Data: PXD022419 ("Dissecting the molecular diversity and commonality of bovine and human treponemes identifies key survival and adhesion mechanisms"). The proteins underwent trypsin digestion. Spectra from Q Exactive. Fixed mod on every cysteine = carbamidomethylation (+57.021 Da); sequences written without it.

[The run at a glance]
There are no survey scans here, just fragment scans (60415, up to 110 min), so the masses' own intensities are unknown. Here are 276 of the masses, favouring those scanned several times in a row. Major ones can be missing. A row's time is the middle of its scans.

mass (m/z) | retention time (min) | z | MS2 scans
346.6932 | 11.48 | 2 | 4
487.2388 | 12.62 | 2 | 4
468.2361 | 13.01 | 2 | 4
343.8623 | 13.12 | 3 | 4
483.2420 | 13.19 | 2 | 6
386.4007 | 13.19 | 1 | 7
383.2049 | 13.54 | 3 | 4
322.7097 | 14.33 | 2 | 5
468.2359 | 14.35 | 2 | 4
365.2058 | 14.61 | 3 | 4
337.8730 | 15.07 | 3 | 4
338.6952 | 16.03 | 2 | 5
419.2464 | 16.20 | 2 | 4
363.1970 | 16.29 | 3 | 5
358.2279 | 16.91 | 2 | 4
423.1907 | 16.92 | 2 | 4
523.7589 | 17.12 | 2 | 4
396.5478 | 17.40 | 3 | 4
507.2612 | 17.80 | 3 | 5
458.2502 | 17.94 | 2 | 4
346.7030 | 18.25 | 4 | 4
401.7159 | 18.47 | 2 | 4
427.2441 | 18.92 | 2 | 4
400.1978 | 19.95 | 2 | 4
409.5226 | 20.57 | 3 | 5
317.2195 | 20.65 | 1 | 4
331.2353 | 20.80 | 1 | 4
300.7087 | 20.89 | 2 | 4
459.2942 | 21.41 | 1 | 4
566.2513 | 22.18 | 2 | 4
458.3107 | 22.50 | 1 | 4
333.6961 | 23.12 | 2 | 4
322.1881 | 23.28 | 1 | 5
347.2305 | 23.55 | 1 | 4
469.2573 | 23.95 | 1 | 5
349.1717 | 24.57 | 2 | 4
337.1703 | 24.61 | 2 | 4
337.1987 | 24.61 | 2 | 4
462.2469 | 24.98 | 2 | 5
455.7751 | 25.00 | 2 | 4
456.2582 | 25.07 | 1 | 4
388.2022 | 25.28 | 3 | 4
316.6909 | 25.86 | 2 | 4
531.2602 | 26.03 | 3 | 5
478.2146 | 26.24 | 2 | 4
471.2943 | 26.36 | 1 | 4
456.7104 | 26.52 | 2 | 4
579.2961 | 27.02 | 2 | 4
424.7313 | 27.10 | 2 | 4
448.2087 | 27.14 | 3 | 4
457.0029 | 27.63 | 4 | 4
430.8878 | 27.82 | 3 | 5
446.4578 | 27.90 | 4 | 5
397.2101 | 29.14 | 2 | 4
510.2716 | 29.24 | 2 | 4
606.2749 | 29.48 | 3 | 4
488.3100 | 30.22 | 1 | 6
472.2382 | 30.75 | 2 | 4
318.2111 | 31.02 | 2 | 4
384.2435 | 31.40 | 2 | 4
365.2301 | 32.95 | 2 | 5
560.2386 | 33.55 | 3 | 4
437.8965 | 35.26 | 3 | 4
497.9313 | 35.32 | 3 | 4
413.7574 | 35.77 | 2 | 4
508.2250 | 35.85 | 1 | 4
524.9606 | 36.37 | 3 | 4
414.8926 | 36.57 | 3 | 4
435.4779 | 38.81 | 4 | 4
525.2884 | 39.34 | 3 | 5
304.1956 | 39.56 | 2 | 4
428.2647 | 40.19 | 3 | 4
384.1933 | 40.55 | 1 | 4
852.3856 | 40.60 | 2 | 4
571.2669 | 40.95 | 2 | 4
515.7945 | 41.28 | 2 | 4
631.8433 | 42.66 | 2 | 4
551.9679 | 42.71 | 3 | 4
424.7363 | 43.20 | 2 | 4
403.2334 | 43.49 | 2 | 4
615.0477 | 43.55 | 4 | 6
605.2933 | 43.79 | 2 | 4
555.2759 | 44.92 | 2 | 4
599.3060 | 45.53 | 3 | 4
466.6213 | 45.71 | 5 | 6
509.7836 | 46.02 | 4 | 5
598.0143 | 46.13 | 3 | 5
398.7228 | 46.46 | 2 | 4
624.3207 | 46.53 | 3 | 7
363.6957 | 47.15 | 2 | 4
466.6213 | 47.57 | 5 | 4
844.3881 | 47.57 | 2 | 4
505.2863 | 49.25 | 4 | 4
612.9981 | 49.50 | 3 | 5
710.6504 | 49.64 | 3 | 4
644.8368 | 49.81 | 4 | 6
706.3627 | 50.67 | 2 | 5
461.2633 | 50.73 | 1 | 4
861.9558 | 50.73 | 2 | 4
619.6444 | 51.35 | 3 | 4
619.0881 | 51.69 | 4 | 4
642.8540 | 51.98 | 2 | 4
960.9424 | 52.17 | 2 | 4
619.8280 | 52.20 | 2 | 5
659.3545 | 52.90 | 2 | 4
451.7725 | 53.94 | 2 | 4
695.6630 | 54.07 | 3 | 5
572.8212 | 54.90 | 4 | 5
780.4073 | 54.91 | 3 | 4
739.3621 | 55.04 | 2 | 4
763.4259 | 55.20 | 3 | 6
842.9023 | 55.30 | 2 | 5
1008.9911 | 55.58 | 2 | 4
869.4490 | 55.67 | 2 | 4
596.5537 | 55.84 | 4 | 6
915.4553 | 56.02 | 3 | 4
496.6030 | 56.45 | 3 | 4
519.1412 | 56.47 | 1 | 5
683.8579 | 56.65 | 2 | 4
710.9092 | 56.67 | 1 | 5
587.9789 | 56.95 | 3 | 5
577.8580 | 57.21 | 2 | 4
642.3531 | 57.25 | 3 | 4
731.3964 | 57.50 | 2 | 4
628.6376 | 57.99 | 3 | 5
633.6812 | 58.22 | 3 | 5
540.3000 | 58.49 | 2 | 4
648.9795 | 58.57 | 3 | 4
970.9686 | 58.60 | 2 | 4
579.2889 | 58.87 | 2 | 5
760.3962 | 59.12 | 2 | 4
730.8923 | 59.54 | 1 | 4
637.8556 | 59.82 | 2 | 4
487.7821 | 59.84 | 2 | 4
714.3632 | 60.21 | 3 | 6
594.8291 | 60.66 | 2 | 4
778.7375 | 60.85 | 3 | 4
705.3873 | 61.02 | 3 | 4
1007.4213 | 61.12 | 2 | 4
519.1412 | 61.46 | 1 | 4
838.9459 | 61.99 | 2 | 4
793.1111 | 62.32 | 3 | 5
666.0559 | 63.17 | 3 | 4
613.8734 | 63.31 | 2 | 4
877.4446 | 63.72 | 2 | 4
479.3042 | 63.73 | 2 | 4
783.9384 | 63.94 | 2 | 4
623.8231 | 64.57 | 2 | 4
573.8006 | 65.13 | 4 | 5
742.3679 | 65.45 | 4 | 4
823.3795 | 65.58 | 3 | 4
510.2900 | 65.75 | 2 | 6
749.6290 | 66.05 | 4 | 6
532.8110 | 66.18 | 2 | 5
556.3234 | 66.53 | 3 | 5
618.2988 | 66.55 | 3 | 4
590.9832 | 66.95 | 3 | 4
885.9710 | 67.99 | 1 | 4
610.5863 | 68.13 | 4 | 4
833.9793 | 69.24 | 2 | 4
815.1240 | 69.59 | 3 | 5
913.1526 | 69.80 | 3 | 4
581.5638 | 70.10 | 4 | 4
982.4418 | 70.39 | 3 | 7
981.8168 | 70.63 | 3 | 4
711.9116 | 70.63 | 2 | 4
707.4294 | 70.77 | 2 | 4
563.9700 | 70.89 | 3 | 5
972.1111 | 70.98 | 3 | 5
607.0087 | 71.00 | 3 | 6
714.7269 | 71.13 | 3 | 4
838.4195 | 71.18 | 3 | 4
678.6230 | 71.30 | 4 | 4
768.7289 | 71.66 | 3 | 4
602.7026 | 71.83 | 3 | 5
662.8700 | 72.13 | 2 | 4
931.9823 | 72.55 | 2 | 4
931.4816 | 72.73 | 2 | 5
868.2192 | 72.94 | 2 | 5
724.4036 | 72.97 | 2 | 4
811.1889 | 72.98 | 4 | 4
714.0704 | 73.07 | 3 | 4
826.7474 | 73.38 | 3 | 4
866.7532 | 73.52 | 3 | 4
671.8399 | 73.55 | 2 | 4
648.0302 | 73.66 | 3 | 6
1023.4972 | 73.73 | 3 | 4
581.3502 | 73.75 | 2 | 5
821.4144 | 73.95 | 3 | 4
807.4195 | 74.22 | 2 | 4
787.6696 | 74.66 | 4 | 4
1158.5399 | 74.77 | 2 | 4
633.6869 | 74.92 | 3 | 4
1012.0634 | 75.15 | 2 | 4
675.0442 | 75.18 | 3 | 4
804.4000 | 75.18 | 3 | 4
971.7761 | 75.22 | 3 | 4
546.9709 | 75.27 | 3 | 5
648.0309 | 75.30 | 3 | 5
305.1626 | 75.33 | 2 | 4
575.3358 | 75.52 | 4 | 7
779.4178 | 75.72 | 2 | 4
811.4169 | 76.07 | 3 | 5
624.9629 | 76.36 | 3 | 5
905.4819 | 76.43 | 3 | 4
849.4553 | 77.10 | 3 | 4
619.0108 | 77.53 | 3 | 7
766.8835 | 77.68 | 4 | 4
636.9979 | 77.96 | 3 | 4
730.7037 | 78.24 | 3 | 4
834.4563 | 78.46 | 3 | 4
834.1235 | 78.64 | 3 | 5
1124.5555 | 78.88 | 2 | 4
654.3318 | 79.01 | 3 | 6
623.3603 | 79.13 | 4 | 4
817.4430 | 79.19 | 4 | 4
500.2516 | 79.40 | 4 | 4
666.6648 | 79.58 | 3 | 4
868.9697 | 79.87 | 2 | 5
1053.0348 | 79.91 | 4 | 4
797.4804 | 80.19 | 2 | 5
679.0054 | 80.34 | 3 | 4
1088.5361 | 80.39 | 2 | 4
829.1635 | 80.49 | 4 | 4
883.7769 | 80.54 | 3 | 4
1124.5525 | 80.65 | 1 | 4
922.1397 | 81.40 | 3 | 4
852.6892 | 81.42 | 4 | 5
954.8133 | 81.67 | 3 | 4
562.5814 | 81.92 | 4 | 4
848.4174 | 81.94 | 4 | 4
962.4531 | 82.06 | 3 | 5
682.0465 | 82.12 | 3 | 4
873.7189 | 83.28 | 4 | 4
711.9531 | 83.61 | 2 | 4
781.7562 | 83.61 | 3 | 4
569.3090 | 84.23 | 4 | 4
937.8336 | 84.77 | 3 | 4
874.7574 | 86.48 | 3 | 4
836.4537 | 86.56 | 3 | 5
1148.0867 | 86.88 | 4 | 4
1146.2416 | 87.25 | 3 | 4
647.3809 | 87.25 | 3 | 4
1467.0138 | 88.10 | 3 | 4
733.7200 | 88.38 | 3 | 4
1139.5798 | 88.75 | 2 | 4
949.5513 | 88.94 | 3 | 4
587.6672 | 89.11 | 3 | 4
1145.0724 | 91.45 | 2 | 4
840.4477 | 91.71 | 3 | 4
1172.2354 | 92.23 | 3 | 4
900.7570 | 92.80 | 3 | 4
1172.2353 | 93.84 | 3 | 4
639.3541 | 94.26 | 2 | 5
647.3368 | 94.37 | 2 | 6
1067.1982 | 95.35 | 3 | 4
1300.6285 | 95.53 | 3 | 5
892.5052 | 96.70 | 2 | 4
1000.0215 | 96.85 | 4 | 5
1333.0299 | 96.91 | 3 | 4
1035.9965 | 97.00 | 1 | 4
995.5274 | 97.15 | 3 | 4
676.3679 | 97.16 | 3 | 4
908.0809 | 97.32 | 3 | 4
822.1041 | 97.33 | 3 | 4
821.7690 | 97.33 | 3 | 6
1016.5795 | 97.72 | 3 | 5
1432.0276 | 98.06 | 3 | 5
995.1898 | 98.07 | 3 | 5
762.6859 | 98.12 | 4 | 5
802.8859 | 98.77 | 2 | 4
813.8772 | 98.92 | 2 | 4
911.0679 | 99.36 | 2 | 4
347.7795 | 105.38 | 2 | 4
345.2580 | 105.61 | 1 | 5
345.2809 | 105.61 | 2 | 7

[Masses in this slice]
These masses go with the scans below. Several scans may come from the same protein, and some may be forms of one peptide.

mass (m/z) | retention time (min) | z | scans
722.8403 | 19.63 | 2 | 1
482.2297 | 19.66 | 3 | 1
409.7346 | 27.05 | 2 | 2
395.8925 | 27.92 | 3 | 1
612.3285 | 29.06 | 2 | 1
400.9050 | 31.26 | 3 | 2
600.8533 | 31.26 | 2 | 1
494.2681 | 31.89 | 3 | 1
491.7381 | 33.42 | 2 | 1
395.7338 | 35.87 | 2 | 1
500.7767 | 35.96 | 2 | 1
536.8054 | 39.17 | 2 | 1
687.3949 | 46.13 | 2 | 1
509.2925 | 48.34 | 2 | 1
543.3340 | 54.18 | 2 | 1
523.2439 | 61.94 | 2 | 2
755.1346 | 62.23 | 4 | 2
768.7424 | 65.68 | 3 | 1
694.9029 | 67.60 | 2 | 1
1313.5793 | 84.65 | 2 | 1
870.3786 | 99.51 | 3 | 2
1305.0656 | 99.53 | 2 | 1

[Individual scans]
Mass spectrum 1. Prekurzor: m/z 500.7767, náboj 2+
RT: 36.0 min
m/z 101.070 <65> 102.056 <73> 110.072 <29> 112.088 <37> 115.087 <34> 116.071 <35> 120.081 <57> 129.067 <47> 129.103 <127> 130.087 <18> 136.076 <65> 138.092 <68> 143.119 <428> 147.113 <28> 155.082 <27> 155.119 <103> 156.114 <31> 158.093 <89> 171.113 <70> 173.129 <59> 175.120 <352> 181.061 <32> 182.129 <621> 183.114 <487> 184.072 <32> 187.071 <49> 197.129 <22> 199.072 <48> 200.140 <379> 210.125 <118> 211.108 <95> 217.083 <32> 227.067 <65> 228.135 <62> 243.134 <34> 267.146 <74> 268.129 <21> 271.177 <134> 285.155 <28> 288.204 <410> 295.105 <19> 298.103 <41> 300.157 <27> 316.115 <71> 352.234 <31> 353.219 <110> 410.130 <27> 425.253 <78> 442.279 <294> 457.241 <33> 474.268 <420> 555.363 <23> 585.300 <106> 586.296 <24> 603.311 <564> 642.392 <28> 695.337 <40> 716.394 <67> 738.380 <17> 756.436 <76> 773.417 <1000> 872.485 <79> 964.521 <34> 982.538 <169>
Likeliest peptide: QVGIEGELR
Confidence: almost certain
Protein: Single-stranded DNA-binding protein (ssb, A0A0B7GTN6, Treponema phagedenis)
What each peak is: 101.070 [a1], 102.056 [Imm-E], 112.088 [Imm-R-17], 143.119 [int(GI-28)], 158.093 [y1-17], 171.113 [int(GI)], 175.120 [y1], 187.071 [int(EG)], 200.140 [a2], 210.125 [b2-18], 211.108 [b2-17], 228.135 [b2], 243.134 [int(IE)], 267.146 [b3-18], 268.129 [b3-17], 271.177 [y2-17], 285.155 [b3], 288.204 [y2], 298.103 [int(EGE-18)], 300.157 [int(GIE)], 316.115 [int(EGE)], 457.241 [y4-17], 474.268 [y4], 585.300 [y5-18], 603.311 [y5], 695.337 [b7-18], 716.394 [y6], 773.417 [y7], 872.485 [y8]

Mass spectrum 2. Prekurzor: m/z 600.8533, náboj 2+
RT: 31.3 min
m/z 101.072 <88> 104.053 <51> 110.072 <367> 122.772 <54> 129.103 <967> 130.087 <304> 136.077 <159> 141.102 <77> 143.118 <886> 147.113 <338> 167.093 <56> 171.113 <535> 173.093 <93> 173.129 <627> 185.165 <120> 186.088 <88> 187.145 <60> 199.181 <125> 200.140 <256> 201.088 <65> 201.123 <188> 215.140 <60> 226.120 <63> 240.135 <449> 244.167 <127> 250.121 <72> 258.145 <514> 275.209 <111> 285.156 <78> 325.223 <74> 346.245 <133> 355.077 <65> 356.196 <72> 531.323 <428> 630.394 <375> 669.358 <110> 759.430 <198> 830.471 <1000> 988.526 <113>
Likeliest peptide: GLSIAEVGQAKK
Confidence: almost certain
Protein: Protein translocase subunit SecD (secD, A0A0B7H0V4, Treponema phagedenis)
What each peak is: 101.072 [Imm-Q], 129.103 [y1-18], 130.087 [y1-17], 143.118 [a2], 147.113 [y1], 171.113 [b2], 173.093 [int(AE-28)], 173.129 [int(LS-28)], 186.088 [int(GQ)], 200.140 [int(AK)], 201.088 [int(AE)], 201.123 [int(LS)], 240.135 [b3-18], 258.145 [b3], 275.209 [y2], 285.156 [int(VGQ)], 346.245 [y3], 356.196 [int(VGQA)], 531.323 [y5], 630.394 [y6], 759.430 [y7], 830.471 [y8]

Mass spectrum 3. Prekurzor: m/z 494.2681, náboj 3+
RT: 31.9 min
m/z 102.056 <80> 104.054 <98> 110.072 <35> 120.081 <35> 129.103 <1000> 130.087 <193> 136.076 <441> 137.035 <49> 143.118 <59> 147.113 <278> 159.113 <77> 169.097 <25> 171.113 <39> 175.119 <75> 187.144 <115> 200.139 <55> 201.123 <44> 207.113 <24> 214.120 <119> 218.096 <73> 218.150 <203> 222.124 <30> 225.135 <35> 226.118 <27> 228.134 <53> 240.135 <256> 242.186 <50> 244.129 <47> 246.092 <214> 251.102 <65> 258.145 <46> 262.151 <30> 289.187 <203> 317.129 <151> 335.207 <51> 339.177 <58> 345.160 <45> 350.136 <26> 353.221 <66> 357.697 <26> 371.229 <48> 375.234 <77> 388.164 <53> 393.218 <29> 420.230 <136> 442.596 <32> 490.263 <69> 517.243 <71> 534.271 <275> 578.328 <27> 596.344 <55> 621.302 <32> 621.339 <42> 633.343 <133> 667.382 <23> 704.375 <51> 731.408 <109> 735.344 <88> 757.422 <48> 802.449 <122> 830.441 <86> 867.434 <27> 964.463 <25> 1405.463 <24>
Likeliest peptide: EKIKDYAVNMAAK
Confidence: almost certain
Protein: Protein translocase subunit SecD (secD, A0A0B7H0V4, Treponema phagedenis)
What each peak is: 102.056 [a1], 104.054 [Imm-M], 129.103 [y1-18], 130.087 [y1-17], 136.076 [Imm-Y], 143.118 [int(AV-28)], 147.113 [y1], 171.113 [int(AV)], 200.139 [y2-18], 201.123 [y2-17], 214.120 [int(VN)], 218.096 [int(NM-28)], 218.150 [y2], 240.135 [b2-18], 242.186 [int(KI)], 244.129 [int(KD)], 246.092 [int(NM)], 258.145 [b2], 289.187 [y3], 317.129 [int(NMA)], 345.160 [int(VNM)], 350.136 [int(DYA)], 353.221 [b3-18], 371.229 [b3], 388.164 [int(NMAA)], 420.230 [y4], 517.243 [y5-17], 534.271 [y5], 596.344 [b5-18], 633.343 [y6], 704.375 [y7], 830.441 [b7-18], 867.434 [y8], 964.463 [y9-18]

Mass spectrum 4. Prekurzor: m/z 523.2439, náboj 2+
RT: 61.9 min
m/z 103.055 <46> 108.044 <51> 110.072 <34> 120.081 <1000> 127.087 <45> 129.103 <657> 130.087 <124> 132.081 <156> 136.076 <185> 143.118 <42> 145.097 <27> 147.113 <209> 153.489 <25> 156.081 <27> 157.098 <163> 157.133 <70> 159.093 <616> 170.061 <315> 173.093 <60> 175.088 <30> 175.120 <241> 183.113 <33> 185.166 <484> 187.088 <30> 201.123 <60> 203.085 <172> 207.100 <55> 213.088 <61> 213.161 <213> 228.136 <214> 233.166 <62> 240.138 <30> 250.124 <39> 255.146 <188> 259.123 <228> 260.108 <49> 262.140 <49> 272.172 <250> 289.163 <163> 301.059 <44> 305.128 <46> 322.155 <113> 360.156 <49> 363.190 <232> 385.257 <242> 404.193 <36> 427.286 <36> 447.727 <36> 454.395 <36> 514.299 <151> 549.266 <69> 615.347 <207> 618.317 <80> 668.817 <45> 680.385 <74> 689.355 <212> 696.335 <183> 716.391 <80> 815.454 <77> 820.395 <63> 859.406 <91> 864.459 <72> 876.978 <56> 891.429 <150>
Likeliest peptide: WYFWTDK
Confidence: almost certain
Protein: Protein translocase subunit SecD (secD, A0A0B7H0V4, Treponema phagedenis)
What each peak is: 120.081 [Imm-F], 129.103 [y1-18], 130.087 [y1-17], 136.076 [Imm-Y], 147.113 [y1], 159.093 [Imm-W], 262.140 [y2], 322.155 [a2], 363.190 [y3], 549.266 [y4], 696.335 [y5], 859.406 [y6]
Likely interfering peptide: VIFPDADNFKEVTTELPR/4 at m/z 523.53, with 175.120 [y1], 213.161 [b2], 272.172 [y2], 385.257 [y3], 514.299 [y4], 615.347 [y5], 716.391 [y6]

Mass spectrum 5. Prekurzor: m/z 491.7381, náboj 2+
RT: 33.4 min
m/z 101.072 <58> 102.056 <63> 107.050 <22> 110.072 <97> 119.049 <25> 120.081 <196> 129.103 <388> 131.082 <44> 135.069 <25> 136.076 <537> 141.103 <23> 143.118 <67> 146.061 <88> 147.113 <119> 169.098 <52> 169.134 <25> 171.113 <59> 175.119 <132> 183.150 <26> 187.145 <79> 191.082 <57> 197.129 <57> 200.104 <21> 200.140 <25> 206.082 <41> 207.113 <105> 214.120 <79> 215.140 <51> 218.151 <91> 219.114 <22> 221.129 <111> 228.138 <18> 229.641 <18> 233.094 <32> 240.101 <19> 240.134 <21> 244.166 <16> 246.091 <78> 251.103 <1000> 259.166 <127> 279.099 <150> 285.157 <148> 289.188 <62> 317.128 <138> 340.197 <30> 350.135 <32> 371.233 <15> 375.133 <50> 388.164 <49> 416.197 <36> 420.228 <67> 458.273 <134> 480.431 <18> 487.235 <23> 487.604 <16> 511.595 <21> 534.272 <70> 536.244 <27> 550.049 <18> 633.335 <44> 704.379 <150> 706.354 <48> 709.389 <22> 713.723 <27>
Relative to scan 3, the neutral mass is about 498.32 Da lighter. The peaks in common include scan 3's y1, y2, y3, y4, y5, y6 and y7.
Likeliest peptide: DYAVNMAAK
Confidence: almost certain
Protein: Protein translocase subunit SecD (secD, A0A0B7H0V4, Treponema phagedenis)
What each peak is: 129.103 [y1-18], 136.076 [Imm-Y], 143.118 [int(AV-28)], 147.113 [y1], 171.113 [int(AV)], 200.140 [y2-18], 214.120 [int(VN)], 218.151 [y2], 246.091 [int(NM)], 251.103 [a2], 279.099 [b2], 285.157 [int(AVN)], 289.188 [y3], 317.128 [int(NMA)], 350.135 [b3], 388.164 [int(NMAA)], 416.197 [int(AVNM)], 420.228 [y4], 534.272 [y5], 633.335 [y6], 704.379 [y7]

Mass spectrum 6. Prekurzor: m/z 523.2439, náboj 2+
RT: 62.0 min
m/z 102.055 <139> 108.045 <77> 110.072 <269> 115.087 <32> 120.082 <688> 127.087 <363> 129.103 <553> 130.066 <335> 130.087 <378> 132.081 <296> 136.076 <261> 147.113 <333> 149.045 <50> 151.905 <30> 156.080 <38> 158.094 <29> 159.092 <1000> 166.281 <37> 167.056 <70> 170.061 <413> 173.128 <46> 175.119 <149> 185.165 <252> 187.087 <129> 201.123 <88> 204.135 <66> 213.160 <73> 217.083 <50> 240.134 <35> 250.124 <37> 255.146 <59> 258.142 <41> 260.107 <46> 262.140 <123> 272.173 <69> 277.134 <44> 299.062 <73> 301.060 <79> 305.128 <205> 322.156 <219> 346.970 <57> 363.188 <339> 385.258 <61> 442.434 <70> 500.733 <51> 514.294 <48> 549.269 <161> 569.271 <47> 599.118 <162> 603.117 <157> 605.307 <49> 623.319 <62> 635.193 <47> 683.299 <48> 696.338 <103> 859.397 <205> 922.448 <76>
The same precursor as scan 4 and at about the same time. Recurring here: scan 4's y1, y2, y3, y4, y5 and y6.
Likeliest peptide: WYFWTDK
Confidence: almost certain
Protein: Protein translocase subunit SecD (secD, A0A0B7H0V4, Treponema phagedenis)
What each peak is: 120.082 [Imm-F], 129.103 [y1-18], 130.087 [y1-17], 136.076 [Imm-Y], 147.113 [y1], 159.092 [Imm-W], 217.083 [int(TD)], 262.140 [y2], 322.156 [a2], 363.188 [y3], 549.269 [y4], 683.299 [b4], 696.338 [y5], 859.397 [y6]

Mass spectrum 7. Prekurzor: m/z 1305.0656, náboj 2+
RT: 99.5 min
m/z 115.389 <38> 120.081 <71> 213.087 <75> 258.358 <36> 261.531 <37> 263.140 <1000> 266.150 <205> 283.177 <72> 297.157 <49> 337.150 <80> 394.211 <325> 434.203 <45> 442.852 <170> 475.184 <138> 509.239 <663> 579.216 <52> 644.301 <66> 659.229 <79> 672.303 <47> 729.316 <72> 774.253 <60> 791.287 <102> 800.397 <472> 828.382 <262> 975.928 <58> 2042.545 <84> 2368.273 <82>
Likeliest peptide: (pyro)-QQPPAQDYGVPDFDNSDFDNLPF
Confidence: about even
Protein: Single-stranded DNA-binding protein (ssb, A0A0B7GTN6, Treponema phagedenis), if the peptide is right
What each peak is: 120.081 [Imm-F], 263.140 [y2], 266.150 [int(PPA)], 297.157 [int(PAQ)], 337.150 [b3], 394.211 [int(QPPA)], 434.203 [b4], 475.184 [int(PDFD)], 509.239 [int(PPAQD)], 672.303 [int(PPAQDY)]

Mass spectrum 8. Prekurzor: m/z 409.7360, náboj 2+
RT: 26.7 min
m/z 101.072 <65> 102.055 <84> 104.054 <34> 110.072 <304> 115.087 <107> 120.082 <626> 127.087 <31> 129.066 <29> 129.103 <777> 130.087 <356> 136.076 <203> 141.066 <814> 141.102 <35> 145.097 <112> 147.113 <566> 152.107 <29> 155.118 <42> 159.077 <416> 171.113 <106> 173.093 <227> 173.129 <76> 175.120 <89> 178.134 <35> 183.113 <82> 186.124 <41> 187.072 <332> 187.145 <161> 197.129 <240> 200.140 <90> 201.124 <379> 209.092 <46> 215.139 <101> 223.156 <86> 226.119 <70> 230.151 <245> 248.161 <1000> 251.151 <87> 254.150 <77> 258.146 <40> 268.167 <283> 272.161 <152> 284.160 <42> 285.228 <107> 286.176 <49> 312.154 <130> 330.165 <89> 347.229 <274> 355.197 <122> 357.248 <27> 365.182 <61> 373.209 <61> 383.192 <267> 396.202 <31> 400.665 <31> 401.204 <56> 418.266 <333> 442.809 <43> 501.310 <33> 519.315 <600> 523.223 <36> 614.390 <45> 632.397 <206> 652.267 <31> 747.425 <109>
Likeliest peptide: ADLTAVTK
Confidence: almost certain
Protein: Protein translocase subunit SecD (secD, A0A0B7H0V4, Treponema phagedenis)
What each peak is: 129.103 [y1-18], 130.087 [y1-17], 145.097 [int(TA-28)], 147.113 [y1], 159.077 [a2], 171.113 [int(AV)], 173.093 [int(TA)], 187.072 [b2], 187.145 [int(LT-28)], 197.129 [int(LT-18)], 201.124 [y4-17(2+)], 215.139 [int(LT)], 230.151 [y2-18], 248.161 [y2], 268.167 [int(LTA-18)], 272.161 [a3], 286.176 [int(LTA)], 312.154 [int(DLT-18)], 330.165 [int(DLT)], 347.229 [y3], 373.209 [a4], 383.192 [b4-18], 401.204 [b4], 418.266 [y4], 519.315 [y5], 614.390 [y6-18], 632.397 [y6], 747.425 [y7]

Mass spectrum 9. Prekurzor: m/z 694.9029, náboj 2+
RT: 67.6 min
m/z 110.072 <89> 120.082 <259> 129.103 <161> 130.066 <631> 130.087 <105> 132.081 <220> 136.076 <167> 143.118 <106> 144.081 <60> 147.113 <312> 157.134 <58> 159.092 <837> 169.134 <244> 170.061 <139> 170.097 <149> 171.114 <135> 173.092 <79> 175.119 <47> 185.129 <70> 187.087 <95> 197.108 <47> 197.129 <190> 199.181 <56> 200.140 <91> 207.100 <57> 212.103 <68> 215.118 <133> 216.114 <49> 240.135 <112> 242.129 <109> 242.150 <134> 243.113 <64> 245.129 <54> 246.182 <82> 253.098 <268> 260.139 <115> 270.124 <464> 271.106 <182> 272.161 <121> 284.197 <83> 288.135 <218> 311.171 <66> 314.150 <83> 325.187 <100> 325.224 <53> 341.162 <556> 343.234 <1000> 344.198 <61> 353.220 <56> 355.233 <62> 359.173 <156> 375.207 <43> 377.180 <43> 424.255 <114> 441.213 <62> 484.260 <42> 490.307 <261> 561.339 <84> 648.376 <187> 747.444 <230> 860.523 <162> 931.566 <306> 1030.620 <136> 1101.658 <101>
Likeliest peptide: WTAVAIVSAFPVK
Confidence: almost certain
Protein: Protein translocase subunit SecD (secD, A0A0B7H0V4, Treponema phagedenis)
What each peak is: 120.082 [Imm-F], 129.103 [y1-18], 130.087 [y1-17], 143.118 [int(AV-28)], 147.113 [y1], 157.134 [int(AI-28)], 159.092 [Imm-W], 169.134 [int(PV-28)], 171.114 [int(AV)], 173.092 [int(TA)], 185.129 [int(AI)], 197.129 [int(PV)], 242.150 [int(AVA)], 245.129 [int(FP)], 246.182 [y2], 260.139 [a2], 270.124 [b2-18], 272.161 [int(TAV)], 284.197 [int(VAI)], 288.135 [b2], 325.224 [y3-18], 341.162 [b3-18], 343.234 [y3], 344.198 [int(FPV)], 355.233 [int(AVAI)], 359.173 [b3], 490.307 [y4], 561.339 [y5], 648.376 [y6], 747.444 [y7], 860.523 [y8], 931.566 [y9], 1030.620 [y10], 1101.658 [y11]

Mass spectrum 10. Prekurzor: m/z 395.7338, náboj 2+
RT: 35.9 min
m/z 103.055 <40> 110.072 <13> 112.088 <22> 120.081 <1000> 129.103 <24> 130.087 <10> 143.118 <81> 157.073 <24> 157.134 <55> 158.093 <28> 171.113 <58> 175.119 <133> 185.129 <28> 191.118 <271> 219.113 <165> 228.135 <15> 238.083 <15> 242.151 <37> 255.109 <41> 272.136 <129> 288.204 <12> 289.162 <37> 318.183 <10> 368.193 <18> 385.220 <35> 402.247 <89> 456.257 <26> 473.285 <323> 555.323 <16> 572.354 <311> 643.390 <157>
Likeliest peptide: FAVAINR
Confidence: almost certain
Protein: Single-stranded DNA-binding protein (ssb, A0A0B7GTN6, Treponema phagedenis)
What each peak is: 112.088 [Imm-R-17], 120.081 [Imm-F], 143.118 [int(AV-28)], 157.134 [int(AI-28)], 158.093 [y1-17], 171.113 [int(AV)], 175.119 [y1], 185.129 [int(AI)], 191.118 [a2], 219.113 [b2], 228.135 [int(IN)], 242.151 [int(AVA)], 272.136 [y2-17], 289.162 [y2], 318.183 [b3], 385.220 [y3-17], 402.247 [y3], 456.257 [y4-17], 473.285 [y4], 555.323 [y5-17], 572.354 [y5], 643.390 [y6]

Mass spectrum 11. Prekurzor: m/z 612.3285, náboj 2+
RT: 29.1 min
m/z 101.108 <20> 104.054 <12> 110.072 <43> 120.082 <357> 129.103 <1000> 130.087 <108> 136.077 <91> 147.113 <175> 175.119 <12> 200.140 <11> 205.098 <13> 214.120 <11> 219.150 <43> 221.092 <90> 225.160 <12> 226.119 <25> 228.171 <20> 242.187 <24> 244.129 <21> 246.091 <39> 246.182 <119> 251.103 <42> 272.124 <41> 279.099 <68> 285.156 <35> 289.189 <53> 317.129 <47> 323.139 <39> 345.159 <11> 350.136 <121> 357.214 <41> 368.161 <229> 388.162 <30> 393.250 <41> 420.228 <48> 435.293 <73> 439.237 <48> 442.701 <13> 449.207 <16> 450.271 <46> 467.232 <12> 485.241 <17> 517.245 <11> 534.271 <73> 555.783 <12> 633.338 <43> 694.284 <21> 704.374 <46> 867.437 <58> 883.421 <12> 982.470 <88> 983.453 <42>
Against scan 5, this peptide measures about 241.18 Da heavier. Shared peaks include scan 5's y1, y3, y4, y5, y6 and y7.
Likeliest peptide: IKDYAVNMAAK
Confidence: almost certain
Protein: Protein translocase subunit SecD (secD, A0A0B7H0V4, Treponema phagedenis)
What each peak is: 101.108 [Imm-K], 104.054 [Imm-M], 129.103 [y1-18], 130.087 [y1-17], 136.077 [Imm-Y], 147.113 [y1], 200.140 [y2-18], 225.160 [b2-17], 242.187 [b2], 285.156 [int(AVN)], 289.189 [y3], 317.129 [int(NMA)], 345.159 [int(VNM)], 350.136 [int(DYA)], 357.214 [b3], 420.228 [y4], 449.207 [int(DYAV)], 517.245 [y5-17], 534.271 [y5], 555.783 [y10(2+)], 633.338 [y6], 704.374 [y7], 867.437 [y8], 982.470 [y9]

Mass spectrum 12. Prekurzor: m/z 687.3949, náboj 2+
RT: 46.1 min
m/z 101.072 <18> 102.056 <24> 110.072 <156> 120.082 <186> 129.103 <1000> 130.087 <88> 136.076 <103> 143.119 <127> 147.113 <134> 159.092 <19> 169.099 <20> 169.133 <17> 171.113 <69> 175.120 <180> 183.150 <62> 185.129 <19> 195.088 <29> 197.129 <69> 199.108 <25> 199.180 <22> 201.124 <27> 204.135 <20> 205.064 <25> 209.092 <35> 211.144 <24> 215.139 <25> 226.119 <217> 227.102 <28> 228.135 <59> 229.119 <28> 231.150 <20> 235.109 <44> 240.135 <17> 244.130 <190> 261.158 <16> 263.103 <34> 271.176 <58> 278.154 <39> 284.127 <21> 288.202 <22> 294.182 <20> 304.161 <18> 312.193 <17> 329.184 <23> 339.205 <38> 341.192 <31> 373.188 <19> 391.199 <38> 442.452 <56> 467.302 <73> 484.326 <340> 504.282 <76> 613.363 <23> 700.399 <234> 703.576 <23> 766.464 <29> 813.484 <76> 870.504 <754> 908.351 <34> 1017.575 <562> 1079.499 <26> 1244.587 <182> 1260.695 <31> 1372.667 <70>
Likeliest peptide: IDKFGLSEPVIR
Confidence: almost certain
Protein: Protein translocase subunit SecD (secD, A0A0B7H0V4, Treponema phagedenis)
What each peak is: 102.056 [Imm-E], 120.082 [Imm-F], 143.119 [int(GL-28)], 169.133 [int(PV-28)], 171.113 [int(GL)], 175.120 [y1], 197.129 [int(PV)], 199.108 [int(EP-28)], 201.124 [a2], 209.092 [int(EP-18)], 227.102 [int(EP)], 229.119 [b2], 244.130 [int(DK)], 271.176 [y2-17], 288.202 [y2], 329.184 [b6-17(2+)], 339.205 [b3-18], 391.199 [int(DKF)], 467.302 [y4-17], 484.326 [y4], 504.282 [b4], 613.363 [y5], 700.399 [y6], 813.484 [y7], 870.504 [y8], 1017.575 [y9], 1260.695 [y11]

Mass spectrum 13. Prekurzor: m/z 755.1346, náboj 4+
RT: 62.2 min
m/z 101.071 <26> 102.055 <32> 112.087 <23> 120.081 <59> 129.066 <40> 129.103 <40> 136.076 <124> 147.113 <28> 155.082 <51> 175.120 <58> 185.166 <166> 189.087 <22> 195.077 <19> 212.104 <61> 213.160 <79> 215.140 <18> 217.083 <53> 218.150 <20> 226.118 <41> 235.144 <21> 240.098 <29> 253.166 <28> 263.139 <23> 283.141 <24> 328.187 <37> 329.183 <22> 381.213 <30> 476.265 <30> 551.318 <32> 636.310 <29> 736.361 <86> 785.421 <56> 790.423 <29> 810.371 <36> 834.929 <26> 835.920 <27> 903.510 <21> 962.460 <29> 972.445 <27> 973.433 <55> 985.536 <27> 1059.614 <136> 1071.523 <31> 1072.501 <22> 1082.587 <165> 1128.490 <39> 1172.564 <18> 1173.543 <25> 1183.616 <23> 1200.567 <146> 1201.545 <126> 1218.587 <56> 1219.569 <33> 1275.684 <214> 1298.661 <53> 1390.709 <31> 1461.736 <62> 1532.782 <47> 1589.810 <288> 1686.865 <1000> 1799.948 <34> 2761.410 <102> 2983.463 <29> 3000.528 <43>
Likeliest peptide: QQGEDRIYVEIPGAADTDRINSIIMGR
Confidence: almost certain
Protein: Protein translocase subunit SecD (secD, A0A0B7H0V4, Treponema phagedenis)
What each peak is: 101.071 [a1], 102.055 [Imm-E], 112.087 [Imm-R-17], 129.066 [int(GA)], 136.076 [Imm-Y], 155.082 [int(PG)], 175.120 [y1], 189.087 [int(DT-28)], 217.083 [int(DT)], 226.118 [int(PGA)], 235.144 [int(YV-28)], 240.098 [b2-17], 263.139 [int(YV)], 476.265 [y4], 790.423 [y7], 810.371 [b7-17], 834.929 [y16-18(2+)], 903.510 [y8], 972.445 [b8-18], 973.433 [b8-17], 1059.614 [y9], 1071.523 [b9-18], 1072.501 [b9-17], 1200.567 [b10-18], 1201.545 [b10-17], 1218.587 [b10], 1275.684 [y11], 1390.709 [y12], 1461.736 [y13], 1532.782 [y14], 1589.810 [y15], 1686.865 [y16], 1799.948 [y17], 2761.410 [y25]
Likely interfering peptide: LVDTPSLSFGLYAK/2 at m/z 755.92, with 147.113 [y1], 213.160 [b2], 218.150 [y2], 328.187 [b3], 381.213 [y3], 551.318 [y5], 785.421 [y7], 985.536 [y9], 1082.587 [y10], 1298.661 [y12]

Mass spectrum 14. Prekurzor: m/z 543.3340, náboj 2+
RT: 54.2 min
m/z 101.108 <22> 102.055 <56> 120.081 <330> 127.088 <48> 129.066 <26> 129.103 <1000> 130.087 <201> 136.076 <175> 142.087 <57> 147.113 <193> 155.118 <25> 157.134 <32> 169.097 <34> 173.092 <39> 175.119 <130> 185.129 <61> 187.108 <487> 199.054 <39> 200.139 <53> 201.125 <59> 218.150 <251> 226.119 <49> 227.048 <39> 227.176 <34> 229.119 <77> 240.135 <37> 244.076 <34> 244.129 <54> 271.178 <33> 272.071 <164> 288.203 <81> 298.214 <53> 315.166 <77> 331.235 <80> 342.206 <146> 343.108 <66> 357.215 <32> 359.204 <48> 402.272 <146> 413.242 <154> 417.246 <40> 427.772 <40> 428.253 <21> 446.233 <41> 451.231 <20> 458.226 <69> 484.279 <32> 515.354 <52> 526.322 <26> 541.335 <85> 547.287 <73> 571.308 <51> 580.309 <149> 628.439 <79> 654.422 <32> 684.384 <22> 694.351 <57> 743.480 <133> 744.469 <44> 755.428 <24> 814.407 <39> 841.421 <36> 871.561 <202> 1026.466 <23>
Likeliest peptide: DVKDLIALAK
Confidence: almost certain
Protein: Protein translocase subunit SecD (secD, A0A0B7H0V4, Treponema phagedenis)
What each peak is: 101.108 [Imm-K], 129.103 [y1-18], 130.087 [y1-17], 147.113 [y1], 187.108 [a2], 200.139 [y2-18], 201.125 [y2-17], 218.150 [y2], 298.214 [int(LIA)], 331.235 [y3], 357.215 [int(KDL)], 402.272 [y4], 413.242 [int(DLIA)], 427.772 [y8-17(2+)], 458.226 [b4], 515.354 [y5], 571.308 [b5], 628.439 [y6], 684.384 [b6], 755.428 [b7], 871.561 [y8]
Likely interfering peptide: GTVTTSEIFFTSPSR/3 at m/z 543.94, with 175.119 [y1], 359.204 [y3], 446.233 [y4], 547.287 [y5], 694.351 [y6], 841.421 [y7]

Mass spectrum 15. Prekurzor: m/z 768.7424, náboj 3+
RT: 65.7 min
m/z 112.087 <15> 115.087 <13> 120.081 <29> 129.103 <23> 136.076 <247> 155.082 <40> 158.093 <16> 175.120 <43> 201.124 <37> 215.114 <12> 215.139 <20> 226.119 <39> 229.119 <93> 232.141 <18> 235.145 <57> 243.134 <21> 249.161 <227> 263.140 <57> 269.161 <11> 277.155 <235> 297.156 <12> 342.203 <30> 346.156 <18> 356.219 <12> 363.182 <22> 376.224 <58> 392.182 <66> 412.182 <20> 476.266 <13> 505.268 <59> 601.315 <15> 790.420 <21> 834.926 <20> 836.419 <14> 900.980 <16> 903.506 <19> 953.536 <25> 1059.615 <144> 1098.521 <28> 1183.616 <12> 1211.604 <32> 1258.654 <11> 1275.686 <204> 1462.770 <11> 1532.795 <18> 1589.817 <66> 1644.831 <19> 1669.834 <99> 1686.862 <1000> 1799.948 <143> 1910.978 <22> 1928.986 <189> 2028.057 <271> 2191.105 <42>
Compared with scan 13, this peptide measures about 713.30 Da lighter. Recurring here: that scan's y7, y8, y9, y11, y14, y15, y16 and y17.
Likeliest peptide: IYVEIPGAADTDRINSIIMGR
Confidence: almost certain
Protein: Protein translocase subunit SecD (secD, A0A0B7H0V4, Treponema phagedenis)
What each peak is: 112.087 [Imm-R-17], 136.076 [Imm-Y], 155.082 [int(PG)], 158.093 [y1-17], 175.120 [y1], 201.124 [int(SI)], 215.114 [y2-17], 215.139 [int(EI-28)], 226.119 [int(PGA)], 229.119 [int(VE)], 232.141 [y2], 235.145 [int(YV-28)], 243.134 [int(EI)], 249.161 [a2], 263.140 [int(YV)], 277.155 [b2], 297.156 [int(PGAA)], 342.203 [int(VEI)], 346.156 [y3-17], 363.182 [y3], 376.224 [b3], 392.182 [int(YVE)], 412.182 [int(PGAAD)], 476.266 [y4], 505.268 [b4], 790.420 [y7], 834.926 [y16-18(2+)], 903.506 [y8], 1059.615 [y9], 1258.654 [y11-17], 1275.686 [y11], 1532.795 [y14], 1589.817 [y15], 1669.834 [y16-17], 1686.862 [y16], 1799.948 [y17], 1910.978 [y18-18], 1928.986 [y18], 2028.057 [y19], 2191.105 [y20]

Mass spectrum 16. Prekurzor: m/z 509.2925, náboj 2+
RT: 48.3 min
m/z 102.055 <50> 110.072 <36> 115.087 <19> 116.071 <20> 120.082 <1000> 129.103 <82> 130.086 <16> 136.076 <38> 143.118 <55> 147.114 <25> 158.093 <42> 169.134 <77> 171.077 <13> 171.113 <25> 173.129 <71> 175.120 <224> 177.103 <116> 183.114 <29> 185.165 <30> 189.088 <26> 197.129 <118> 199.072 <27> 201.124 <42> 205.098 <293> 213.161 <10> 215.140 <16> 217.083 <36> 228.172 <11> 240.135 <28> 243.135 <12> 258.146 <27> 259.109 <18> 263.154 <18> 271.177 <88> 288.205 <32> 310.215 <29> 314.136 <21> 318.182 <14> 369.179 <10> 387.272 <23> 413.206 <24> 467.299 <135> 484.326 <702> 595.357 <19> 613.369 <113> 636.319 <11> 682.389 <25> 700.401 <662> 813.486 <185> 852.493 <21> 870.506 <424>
Compared with scan 12, the neutral mass is about 356.20 Da lighter. Recurring here: scan 12's y1, y2, y4, y5, y6, y7 and y8.
Likeliest peptide: FGLSEPVIR
Confidence: almost certain
Protein: Protein translocase subunit SecD (secD, A0A0B7H0V4, Treponema phagedenis)
What each peak is: 102.055 [Imm-E], 120.082 [Imm-F], 143.118 [int(GL-28)], 158.093 [y1-17], 169.134 [int(PV-28)], 171.113 [int(GL)], 173.129 [int(LS-28)], 175.120 [y1], 177.103 [a2], 183.114 [int(LS-18)], 185.165 [int(VI-28)], 189.088 [int(SE-28)], 197.129 [int(PV)], 199.072 [int(SE-18)], 201.124 [int(LS)], 205.098 [b2], 213.161 [int(VI)], 217.083 [int(SE)], 240.135 [int(GLS-18)], 258.146 [int(GLS)], 271.177 [y2-17], 288.205 [y2], 310.215 [int(PVI)], 314.136 [int(SEP)], 318.182 [b3], 387.272 [y3], 413.206 [int(SEPV)], 467.299 [y4-17], 484.326 [y4], 595.357 [y5-18], 613.369 [y5], 682.389 [y6-18], 700.401 [y6], 813.486 [y7], 852.493 [y8-18], 870.506 [y8]

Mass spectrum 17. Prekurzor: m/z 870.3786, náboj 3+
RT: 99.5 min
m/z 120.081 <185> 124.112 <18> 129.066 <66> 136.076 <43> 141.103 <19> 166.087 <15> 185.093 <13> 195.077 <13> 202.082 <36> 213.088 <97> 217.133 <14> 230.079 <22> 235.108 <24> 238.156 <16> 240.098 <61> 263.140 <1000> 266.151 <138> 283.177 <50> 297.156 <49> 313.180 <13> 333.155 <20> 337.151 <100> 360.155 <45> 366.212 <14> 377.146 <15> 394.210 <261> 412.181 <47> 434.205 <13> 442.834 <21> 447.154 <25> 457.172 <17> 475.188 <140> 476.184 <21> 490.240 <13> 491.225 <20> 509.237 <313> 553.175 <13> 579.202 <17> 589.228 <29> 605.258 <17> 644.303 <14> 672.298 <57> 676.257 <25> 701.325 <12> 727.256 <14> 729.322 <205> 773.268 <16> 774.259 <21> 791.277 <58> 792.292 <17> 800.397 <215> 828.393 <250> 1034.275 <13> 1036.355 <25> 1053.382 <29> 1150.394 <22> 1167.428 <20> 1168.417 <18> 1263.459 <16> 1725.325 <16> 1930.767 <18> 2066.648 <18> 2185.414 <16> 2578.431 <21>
Likeliest peptide: (pyro)-QQPPAQDYGVPDFDNSDFDNLPF
Confidence: about even
Protein: Single-stranded DNA-binding protein (ssb, A0A0B7GTN6, Treponema phagedenis), if the peptide is right
What each peak is: 120.081 [Imm-F], 136.076 [Imm-Y], 166.087 [y1], 240.098 [b2], 263.140 [y2], 266.151 [int(PPA)], 297.156 [int(PAQ)], 337.151 [b3], 360.155 [int(PDF)], 377.146 [int(FDN)], 394.210 [int(QPPA)], 412.181 [int(PAQD)], 434.205 [b4], 475.188 [int(PDFD)], 509.237 [int(PPAQD)], 589.228 [int(PDFDN)], 672.298 [int(PPAQDY)], 676.257 [int(PDFDNS)]

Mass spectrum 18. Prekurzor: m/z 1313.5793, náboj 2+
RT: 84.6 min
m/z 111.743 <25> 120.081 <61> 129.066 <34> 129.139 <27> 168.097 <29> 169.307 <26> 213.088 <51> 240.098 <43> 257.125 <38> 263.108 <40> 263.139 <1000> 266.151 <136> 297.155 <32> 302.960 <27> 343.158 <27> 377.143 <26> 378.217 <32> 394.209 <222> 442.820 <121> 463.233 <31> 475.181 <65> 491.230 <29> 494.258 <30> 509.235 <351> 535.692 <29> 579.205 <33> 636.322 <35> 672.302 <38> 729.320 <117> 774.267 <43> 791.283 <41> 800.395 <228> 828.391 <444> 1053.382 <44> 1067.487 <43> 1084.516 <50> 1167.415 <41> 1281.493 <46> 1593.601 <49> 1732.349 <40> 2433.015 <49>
Likeliest peptide: QQPPAQDYGVPDFDNSDFDNLPF
Confidence: about even
Protein: Single-stranded DNA-binding protein (ssb, A0A0B7GTN6, Treponema phagedenis), if the peptide is right
What each peak is: 120.081 [Imm-F], 240.098 [b2-17], 257.125 [b2], 263.139 [y2], 266.151 [int(PPA)], 297.155 [int(PAQ)], 343.158 [int(DNL)], 377.143 [int(FDN)], 394.209 [int(QPPA)], 475.181 [int(PDFD)], 509.235 [int(PPAQD)], 672.302 [int(PPAQDY)], 1067.487 [b10-17], 1084.516 [b10]

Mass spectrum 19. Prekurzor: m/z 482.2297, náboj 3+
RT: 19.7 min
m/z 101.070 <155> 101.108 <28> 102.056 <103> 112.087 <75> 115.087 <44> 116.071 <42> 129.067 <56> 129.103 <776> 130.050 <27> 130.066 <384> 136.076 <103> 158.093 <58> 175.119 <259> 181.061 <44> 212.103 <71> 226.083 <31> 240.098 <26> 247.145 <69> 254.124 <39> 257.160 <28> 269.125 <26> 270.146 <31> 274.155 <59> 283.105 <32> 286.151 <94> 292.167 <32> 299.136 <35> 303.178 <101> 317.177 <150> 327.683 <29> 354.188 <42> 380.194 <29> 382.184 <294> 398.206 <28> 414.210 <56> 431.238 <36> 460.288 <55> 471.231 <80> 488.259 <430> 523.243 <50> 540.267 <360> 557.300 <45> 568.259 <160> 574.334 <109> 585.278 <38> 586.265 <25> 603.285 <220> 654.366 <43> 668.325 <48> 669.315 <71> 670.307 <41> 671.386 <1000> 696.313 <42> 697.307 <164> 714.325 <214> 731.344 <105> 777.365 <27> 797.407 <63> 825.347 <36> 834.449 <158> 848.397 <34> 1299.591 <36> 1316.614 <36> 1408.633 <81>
Likeliest peptide: QNRWEQDGQQR
Confidence: almost certain
Protein: Single-stranded DNA-binding protein (ssb, A0A0B7GTN6, Treponema phagedenis)
What each peak is: 101.070 [a1], 102.056 [Imm-E], 112.087 [Imm-R-17], 158.093 [y1-17], 175.119 [y1], 226.083 [b2-17], 286.151 [y2-17], 303.178 [y2], 382.184 [b3-17], 414.210 [y3-17], 431.238 [y3], 471.231 [y4-17], 488.259 [y4], 568.259 [b4-17], 586.265 [y5-17], 603.285 [y5], 697.307 [b5-17], 731.344 [y6], 1299.591 [y10-17], 1316.614 [y10]
Likely interfering peptide: KYPNSVVR/2 at m/z 481.78, with 292.167 [b2], 460.288 [y4], 574.334 [y5], 671.386 [y6], 834.449 [y7]

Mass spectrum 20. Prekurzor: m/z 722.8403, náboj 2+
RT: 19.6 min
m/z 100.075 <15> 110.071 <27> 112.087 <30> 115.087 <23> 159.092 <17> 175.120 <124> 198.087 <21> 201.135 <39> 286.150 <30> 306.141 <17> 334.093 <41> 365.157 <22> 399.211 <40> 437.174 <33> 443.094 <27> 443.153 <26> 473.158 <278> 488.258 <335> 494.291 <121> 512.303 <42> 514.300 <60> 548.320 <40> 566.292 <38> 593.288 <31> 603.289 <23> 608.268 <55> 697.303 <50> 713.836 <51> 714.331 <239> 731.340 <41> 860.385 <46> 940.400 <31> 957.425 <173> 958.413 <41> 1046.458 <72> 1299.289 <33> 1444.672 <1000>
The same neutral mass as scan 19, at another charge and at about the same time. The peaks in common include scan 19's y1, y4, y5 and y6.
Likeliest peptide: QNRWEQDGQQR
Confidence: almost certain
Protein: Single-stranded DNA-binding protein (ssb, A0A0B7GTN6, Treponema phagedenis)
What each peak is: 112.087 [Imm-R-17], 159.092 [Imm-W], 175.120 [y1], 286.150 [y2-17], 399.211 [b3], 488.258 [y4], 603.289 [y5], 697.303 [b5-17], 713.836 [parent-18(2+)], 714.331 [b5], 731.340 [y6], 860.385 [y7], 940.400 [b7-17], 957.425 [b7], 1046.458 [y8], 1444.672 [parent]

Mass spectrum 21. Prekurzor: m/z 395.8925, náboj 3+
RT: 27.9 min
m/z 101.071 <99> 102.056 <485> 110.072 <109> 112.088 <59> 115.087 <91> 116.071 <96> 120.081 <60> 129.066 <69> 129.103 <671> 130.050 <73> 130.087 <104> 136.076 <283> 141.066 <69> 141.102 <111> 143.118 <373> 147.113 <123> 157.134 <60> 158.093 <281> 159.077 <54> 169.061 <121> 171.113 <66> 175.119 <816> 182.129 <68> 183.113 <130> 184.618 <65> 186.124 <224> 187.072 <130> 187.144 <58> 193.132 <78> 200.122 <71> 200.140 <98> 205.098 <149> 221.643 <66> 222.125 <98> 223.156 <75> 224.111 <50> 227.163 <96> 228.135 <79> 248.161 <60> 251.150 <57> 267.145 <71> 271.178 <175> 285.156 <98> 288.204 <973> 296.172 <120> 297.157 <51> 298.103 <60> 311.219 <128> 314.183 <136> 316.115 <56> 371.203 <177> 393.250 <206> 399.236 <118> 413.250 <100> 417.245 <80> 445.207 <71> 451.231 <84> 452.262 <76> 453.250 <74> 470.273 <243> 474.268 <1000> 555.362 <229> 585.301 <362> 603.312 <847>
Relative to scan 1, the neutral mass is about 185.12 Da heavier. Shared peaks include that scan's y1, y2, y4 and y5. Shifted by that mass: scan 1's b2 to 413.250 (b4 here), b3 to 470.273 (b5 here).
Likeliest peptide: GKQVGIEGELR
Confidence: almost certain
Protein: Single-stranded DNA-binding protein (ssb, A0A0B7GTN6, Treponema phagedenis)
What each peak is: 101.071 [Imm-Q], 102.056 [Imm-E], 112.088 [Imm-R-17], 143.118 [int(GI-28)], 158.093 [y1-17], 159.077 [int(EG-28)], 169.061 [int(EG-18)], 171.113 [int(GI)], 175.119 [y1], 186.124 [b2], 187.072 [int(EG)], 200.122 [y3-18(2+)], 200.140 [int(QV-28)], 228.135 [int(QV)], 271.178 [y2-17], 285.156 [int(QVG)], 288.204 [y2], 296.172 [b3-18], 297.157 [b3-17], 298.103 [int(EGE-18)], 314.183 [b3], 316.115 [int(EGE)], 399.236 [y3-18], 413.250 [b4], 417.245 [y3], 452.262 [b5-18], 453.250 [b5-17], 470.273 [b5], 474.268 [y4], 585.301 [y5-18], 603.312 [y5]

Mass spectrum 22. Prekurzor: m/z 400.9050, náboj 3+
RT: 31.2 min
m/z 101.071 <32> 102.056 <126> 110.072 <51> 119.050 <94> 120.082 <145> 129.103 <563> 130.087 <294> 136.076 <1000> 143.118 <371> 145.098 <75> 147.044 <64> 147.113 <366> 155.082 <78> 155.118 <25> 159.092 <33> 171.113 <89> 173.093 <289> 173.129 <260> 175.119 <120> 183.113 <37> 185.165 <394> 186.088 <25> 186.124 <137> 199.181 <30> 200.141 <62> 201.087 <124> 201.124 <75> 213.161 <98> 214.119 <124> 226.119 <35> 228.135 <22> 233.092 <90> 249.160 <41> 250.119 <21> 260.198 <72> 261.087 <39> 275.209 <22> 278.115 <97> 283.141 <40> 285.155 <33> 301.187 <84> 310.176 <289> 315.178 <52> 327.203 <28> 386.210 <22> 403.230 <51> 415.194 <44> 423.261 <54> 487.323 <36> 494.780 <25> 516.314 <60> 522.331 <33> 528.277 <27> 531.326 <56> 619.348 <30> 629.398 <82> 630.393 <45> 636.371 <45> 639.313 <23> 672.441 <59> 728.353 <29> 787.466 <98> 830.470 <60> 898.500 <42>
The same neutral mass as scan 2, in a different charge state and at about the same time. Shared peaks include scan 2's b2, y1, y2, y5, y6 and y8.
Likeliest peptide: GLSIAEVGQAKK
Confidence: almost certain
Protein: Protein translocase subunit SecD (secD, A0A0B7H0V4, Treponema phagedenis)
What each peak is: 101.071 [Imm-Q], 102.056 [Imm-E], 129.103 [y1-18], 130.087 [y1-17], 143.118 [a2], 147.113 [y1], 171.113 [b2], 275.209 [y2], 531.326 [y5], 630.393 [y6], 830.470 [y8]

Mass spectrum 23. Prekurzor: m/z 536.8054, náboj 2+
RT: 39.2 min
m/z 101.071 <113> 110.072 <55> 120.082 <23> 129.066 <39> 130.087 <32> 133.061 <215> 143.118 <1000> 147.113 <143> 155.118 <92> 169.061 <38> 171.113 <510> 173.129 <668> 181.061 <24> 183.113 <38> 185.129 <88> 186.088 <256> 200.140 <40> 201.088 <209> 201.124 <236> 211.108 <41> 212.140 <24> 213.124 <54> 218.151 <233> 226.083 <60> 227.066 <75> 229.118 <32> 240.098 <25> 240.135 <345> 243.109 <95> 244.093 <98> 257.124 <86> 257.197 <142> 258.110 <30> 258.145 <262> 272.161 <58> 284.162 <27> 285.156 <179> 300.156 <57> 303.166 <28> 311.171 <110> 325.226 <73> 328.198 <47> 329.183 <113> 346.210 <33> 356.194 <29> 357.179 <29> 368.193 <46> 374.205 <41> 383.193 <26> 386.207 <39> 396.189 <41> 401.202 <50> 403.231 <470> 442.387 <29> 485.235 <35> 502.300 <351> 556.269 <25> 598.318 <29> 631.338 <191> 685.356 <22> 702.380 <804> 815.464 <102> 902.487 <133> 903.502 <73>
Relative to scan 2, the neutral mass is about 128.10 Da lighter. The peaks in common include that scan's b2, b3 and y1. Shifted by that mass: that scan's y3 to 218.151 (y2 here), y5 to 403.231 (y4 here), y6 to 502.300 (y5 here), y7 to 631.338 (y6 here), y8 to 702.380 (y7 here).
Likeliest peptide: GLSIAEVGQAK
Confidence: almost certain
Protein: Protein translocase subunit SecD (secD, A0A0B7H0V4, Treponema phagedenis)
What each peak is: 101.071 [Imm-Q], 130.087 [y1-17], 143.118 [a2], 147.113 [y1], 171.113 [b2], 185.129 [int(IA)], 186.088 [int(GQ)], 200.140 [y2-18], 201.088 [int(AE)], 201.124 [y2-17], 211.108 [int(EV-18)], 218.151 [y2], 229.118 [int(EV)], 240.135 [b3-18], 257.124 [int(GQA)], 258.145 [b3], 272.161 [int(SIA)], 285.156 [int(VGQ)], 300.156 [int(AEV)], 328.198 [y3-18], 329.183 [y3-17], 346.210 [y3], 356.194 [int(VGQA)], 357.179 [int(AEVG)], 386.207 [y4-17], 401.202 [int(SIAE)], 403.231 [y4], 502.300 [y5], 631.338 [y6], 685.356 [y7-17], 702.380 [y7], 815.464 [y8]

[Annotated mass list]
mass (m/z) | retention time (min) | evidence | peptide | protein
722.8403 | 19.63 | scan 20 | QNRWEQDGQQR | ssb
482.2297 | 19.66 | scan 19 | QNRWEQDGQQR | ssb
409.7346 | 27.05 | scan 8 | ADLTAVTK | secD
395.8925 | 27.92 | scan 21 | GKQVGIEGELR | ssb
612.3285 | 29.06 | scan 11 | IKDYAVNMAAK | secD
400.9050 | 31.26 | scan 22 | GLSIAEVGQAKK | secD
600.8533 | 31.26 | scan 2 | GLSIAEVGQAKK | secD
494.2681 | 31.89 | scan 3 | EKIKDYAVNMAAK | secD
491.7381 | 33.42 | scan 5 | DYAVNMAAK | secD
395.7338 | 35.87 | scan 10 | FAVAINR | ssb
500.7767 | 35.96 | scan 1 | QVGIEGELR | ssb
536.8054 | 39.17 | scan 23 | GLSIAEVGQAK | secD
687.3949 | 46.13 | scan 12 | IDKFGLSEPVIR | secD
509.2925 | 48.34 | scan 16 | FGLSEPVIR | secD
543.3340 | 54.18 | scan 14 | DVKDLIALAK | secD
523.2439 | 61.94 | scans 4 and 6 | WYFWTDK | secD
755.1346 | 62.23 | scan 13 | QQGEDRIYVEIPGAADTDRINSIIMGR | secD
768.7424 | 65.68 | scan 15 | IYVEIPGAADTDRINSIIMGR | secD
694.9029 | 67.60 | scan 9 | WTAVAIVSAFPVK | secD
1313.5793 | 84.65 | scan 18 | QQPPAQDYGVPDFDNSDFDNLPF (uncertain) | ssb, if the peptide is right
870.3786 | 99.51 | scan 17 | (pyro)-QQPPAQDYGVPDFDNSDFDNLPF (uncertain) | ssb, if the peptide is right
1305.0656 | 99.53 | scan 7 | (pyro)-QQPPAQDYGVPDFDNSDFDNLPF (uncertain) | ssb, if the peptide is right

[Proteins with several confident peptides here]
- Scans 1, 10, 19, 20 and 21: 4 peptides of Single-stranded DNA-binding protein (ssb, A0A0B7GTN6, Treponema phagedenis). These scans cover residues 31-37 and 71-92 of its 158 residues. Scans 7, 17 and 18 may belong here too.
- Scans 2, 3, 4, 5, 6, 8, 9, 11, 12, 13, 14, 15, 16, 22 and 23: 13 peptides of Protein translocase subunit SecD (secD, A0A0B7H0V4, Treponema phagedenis). These scans cover residues 27-33, 44-66, 99-111, 159-178 and 192-230 of its 582 residues.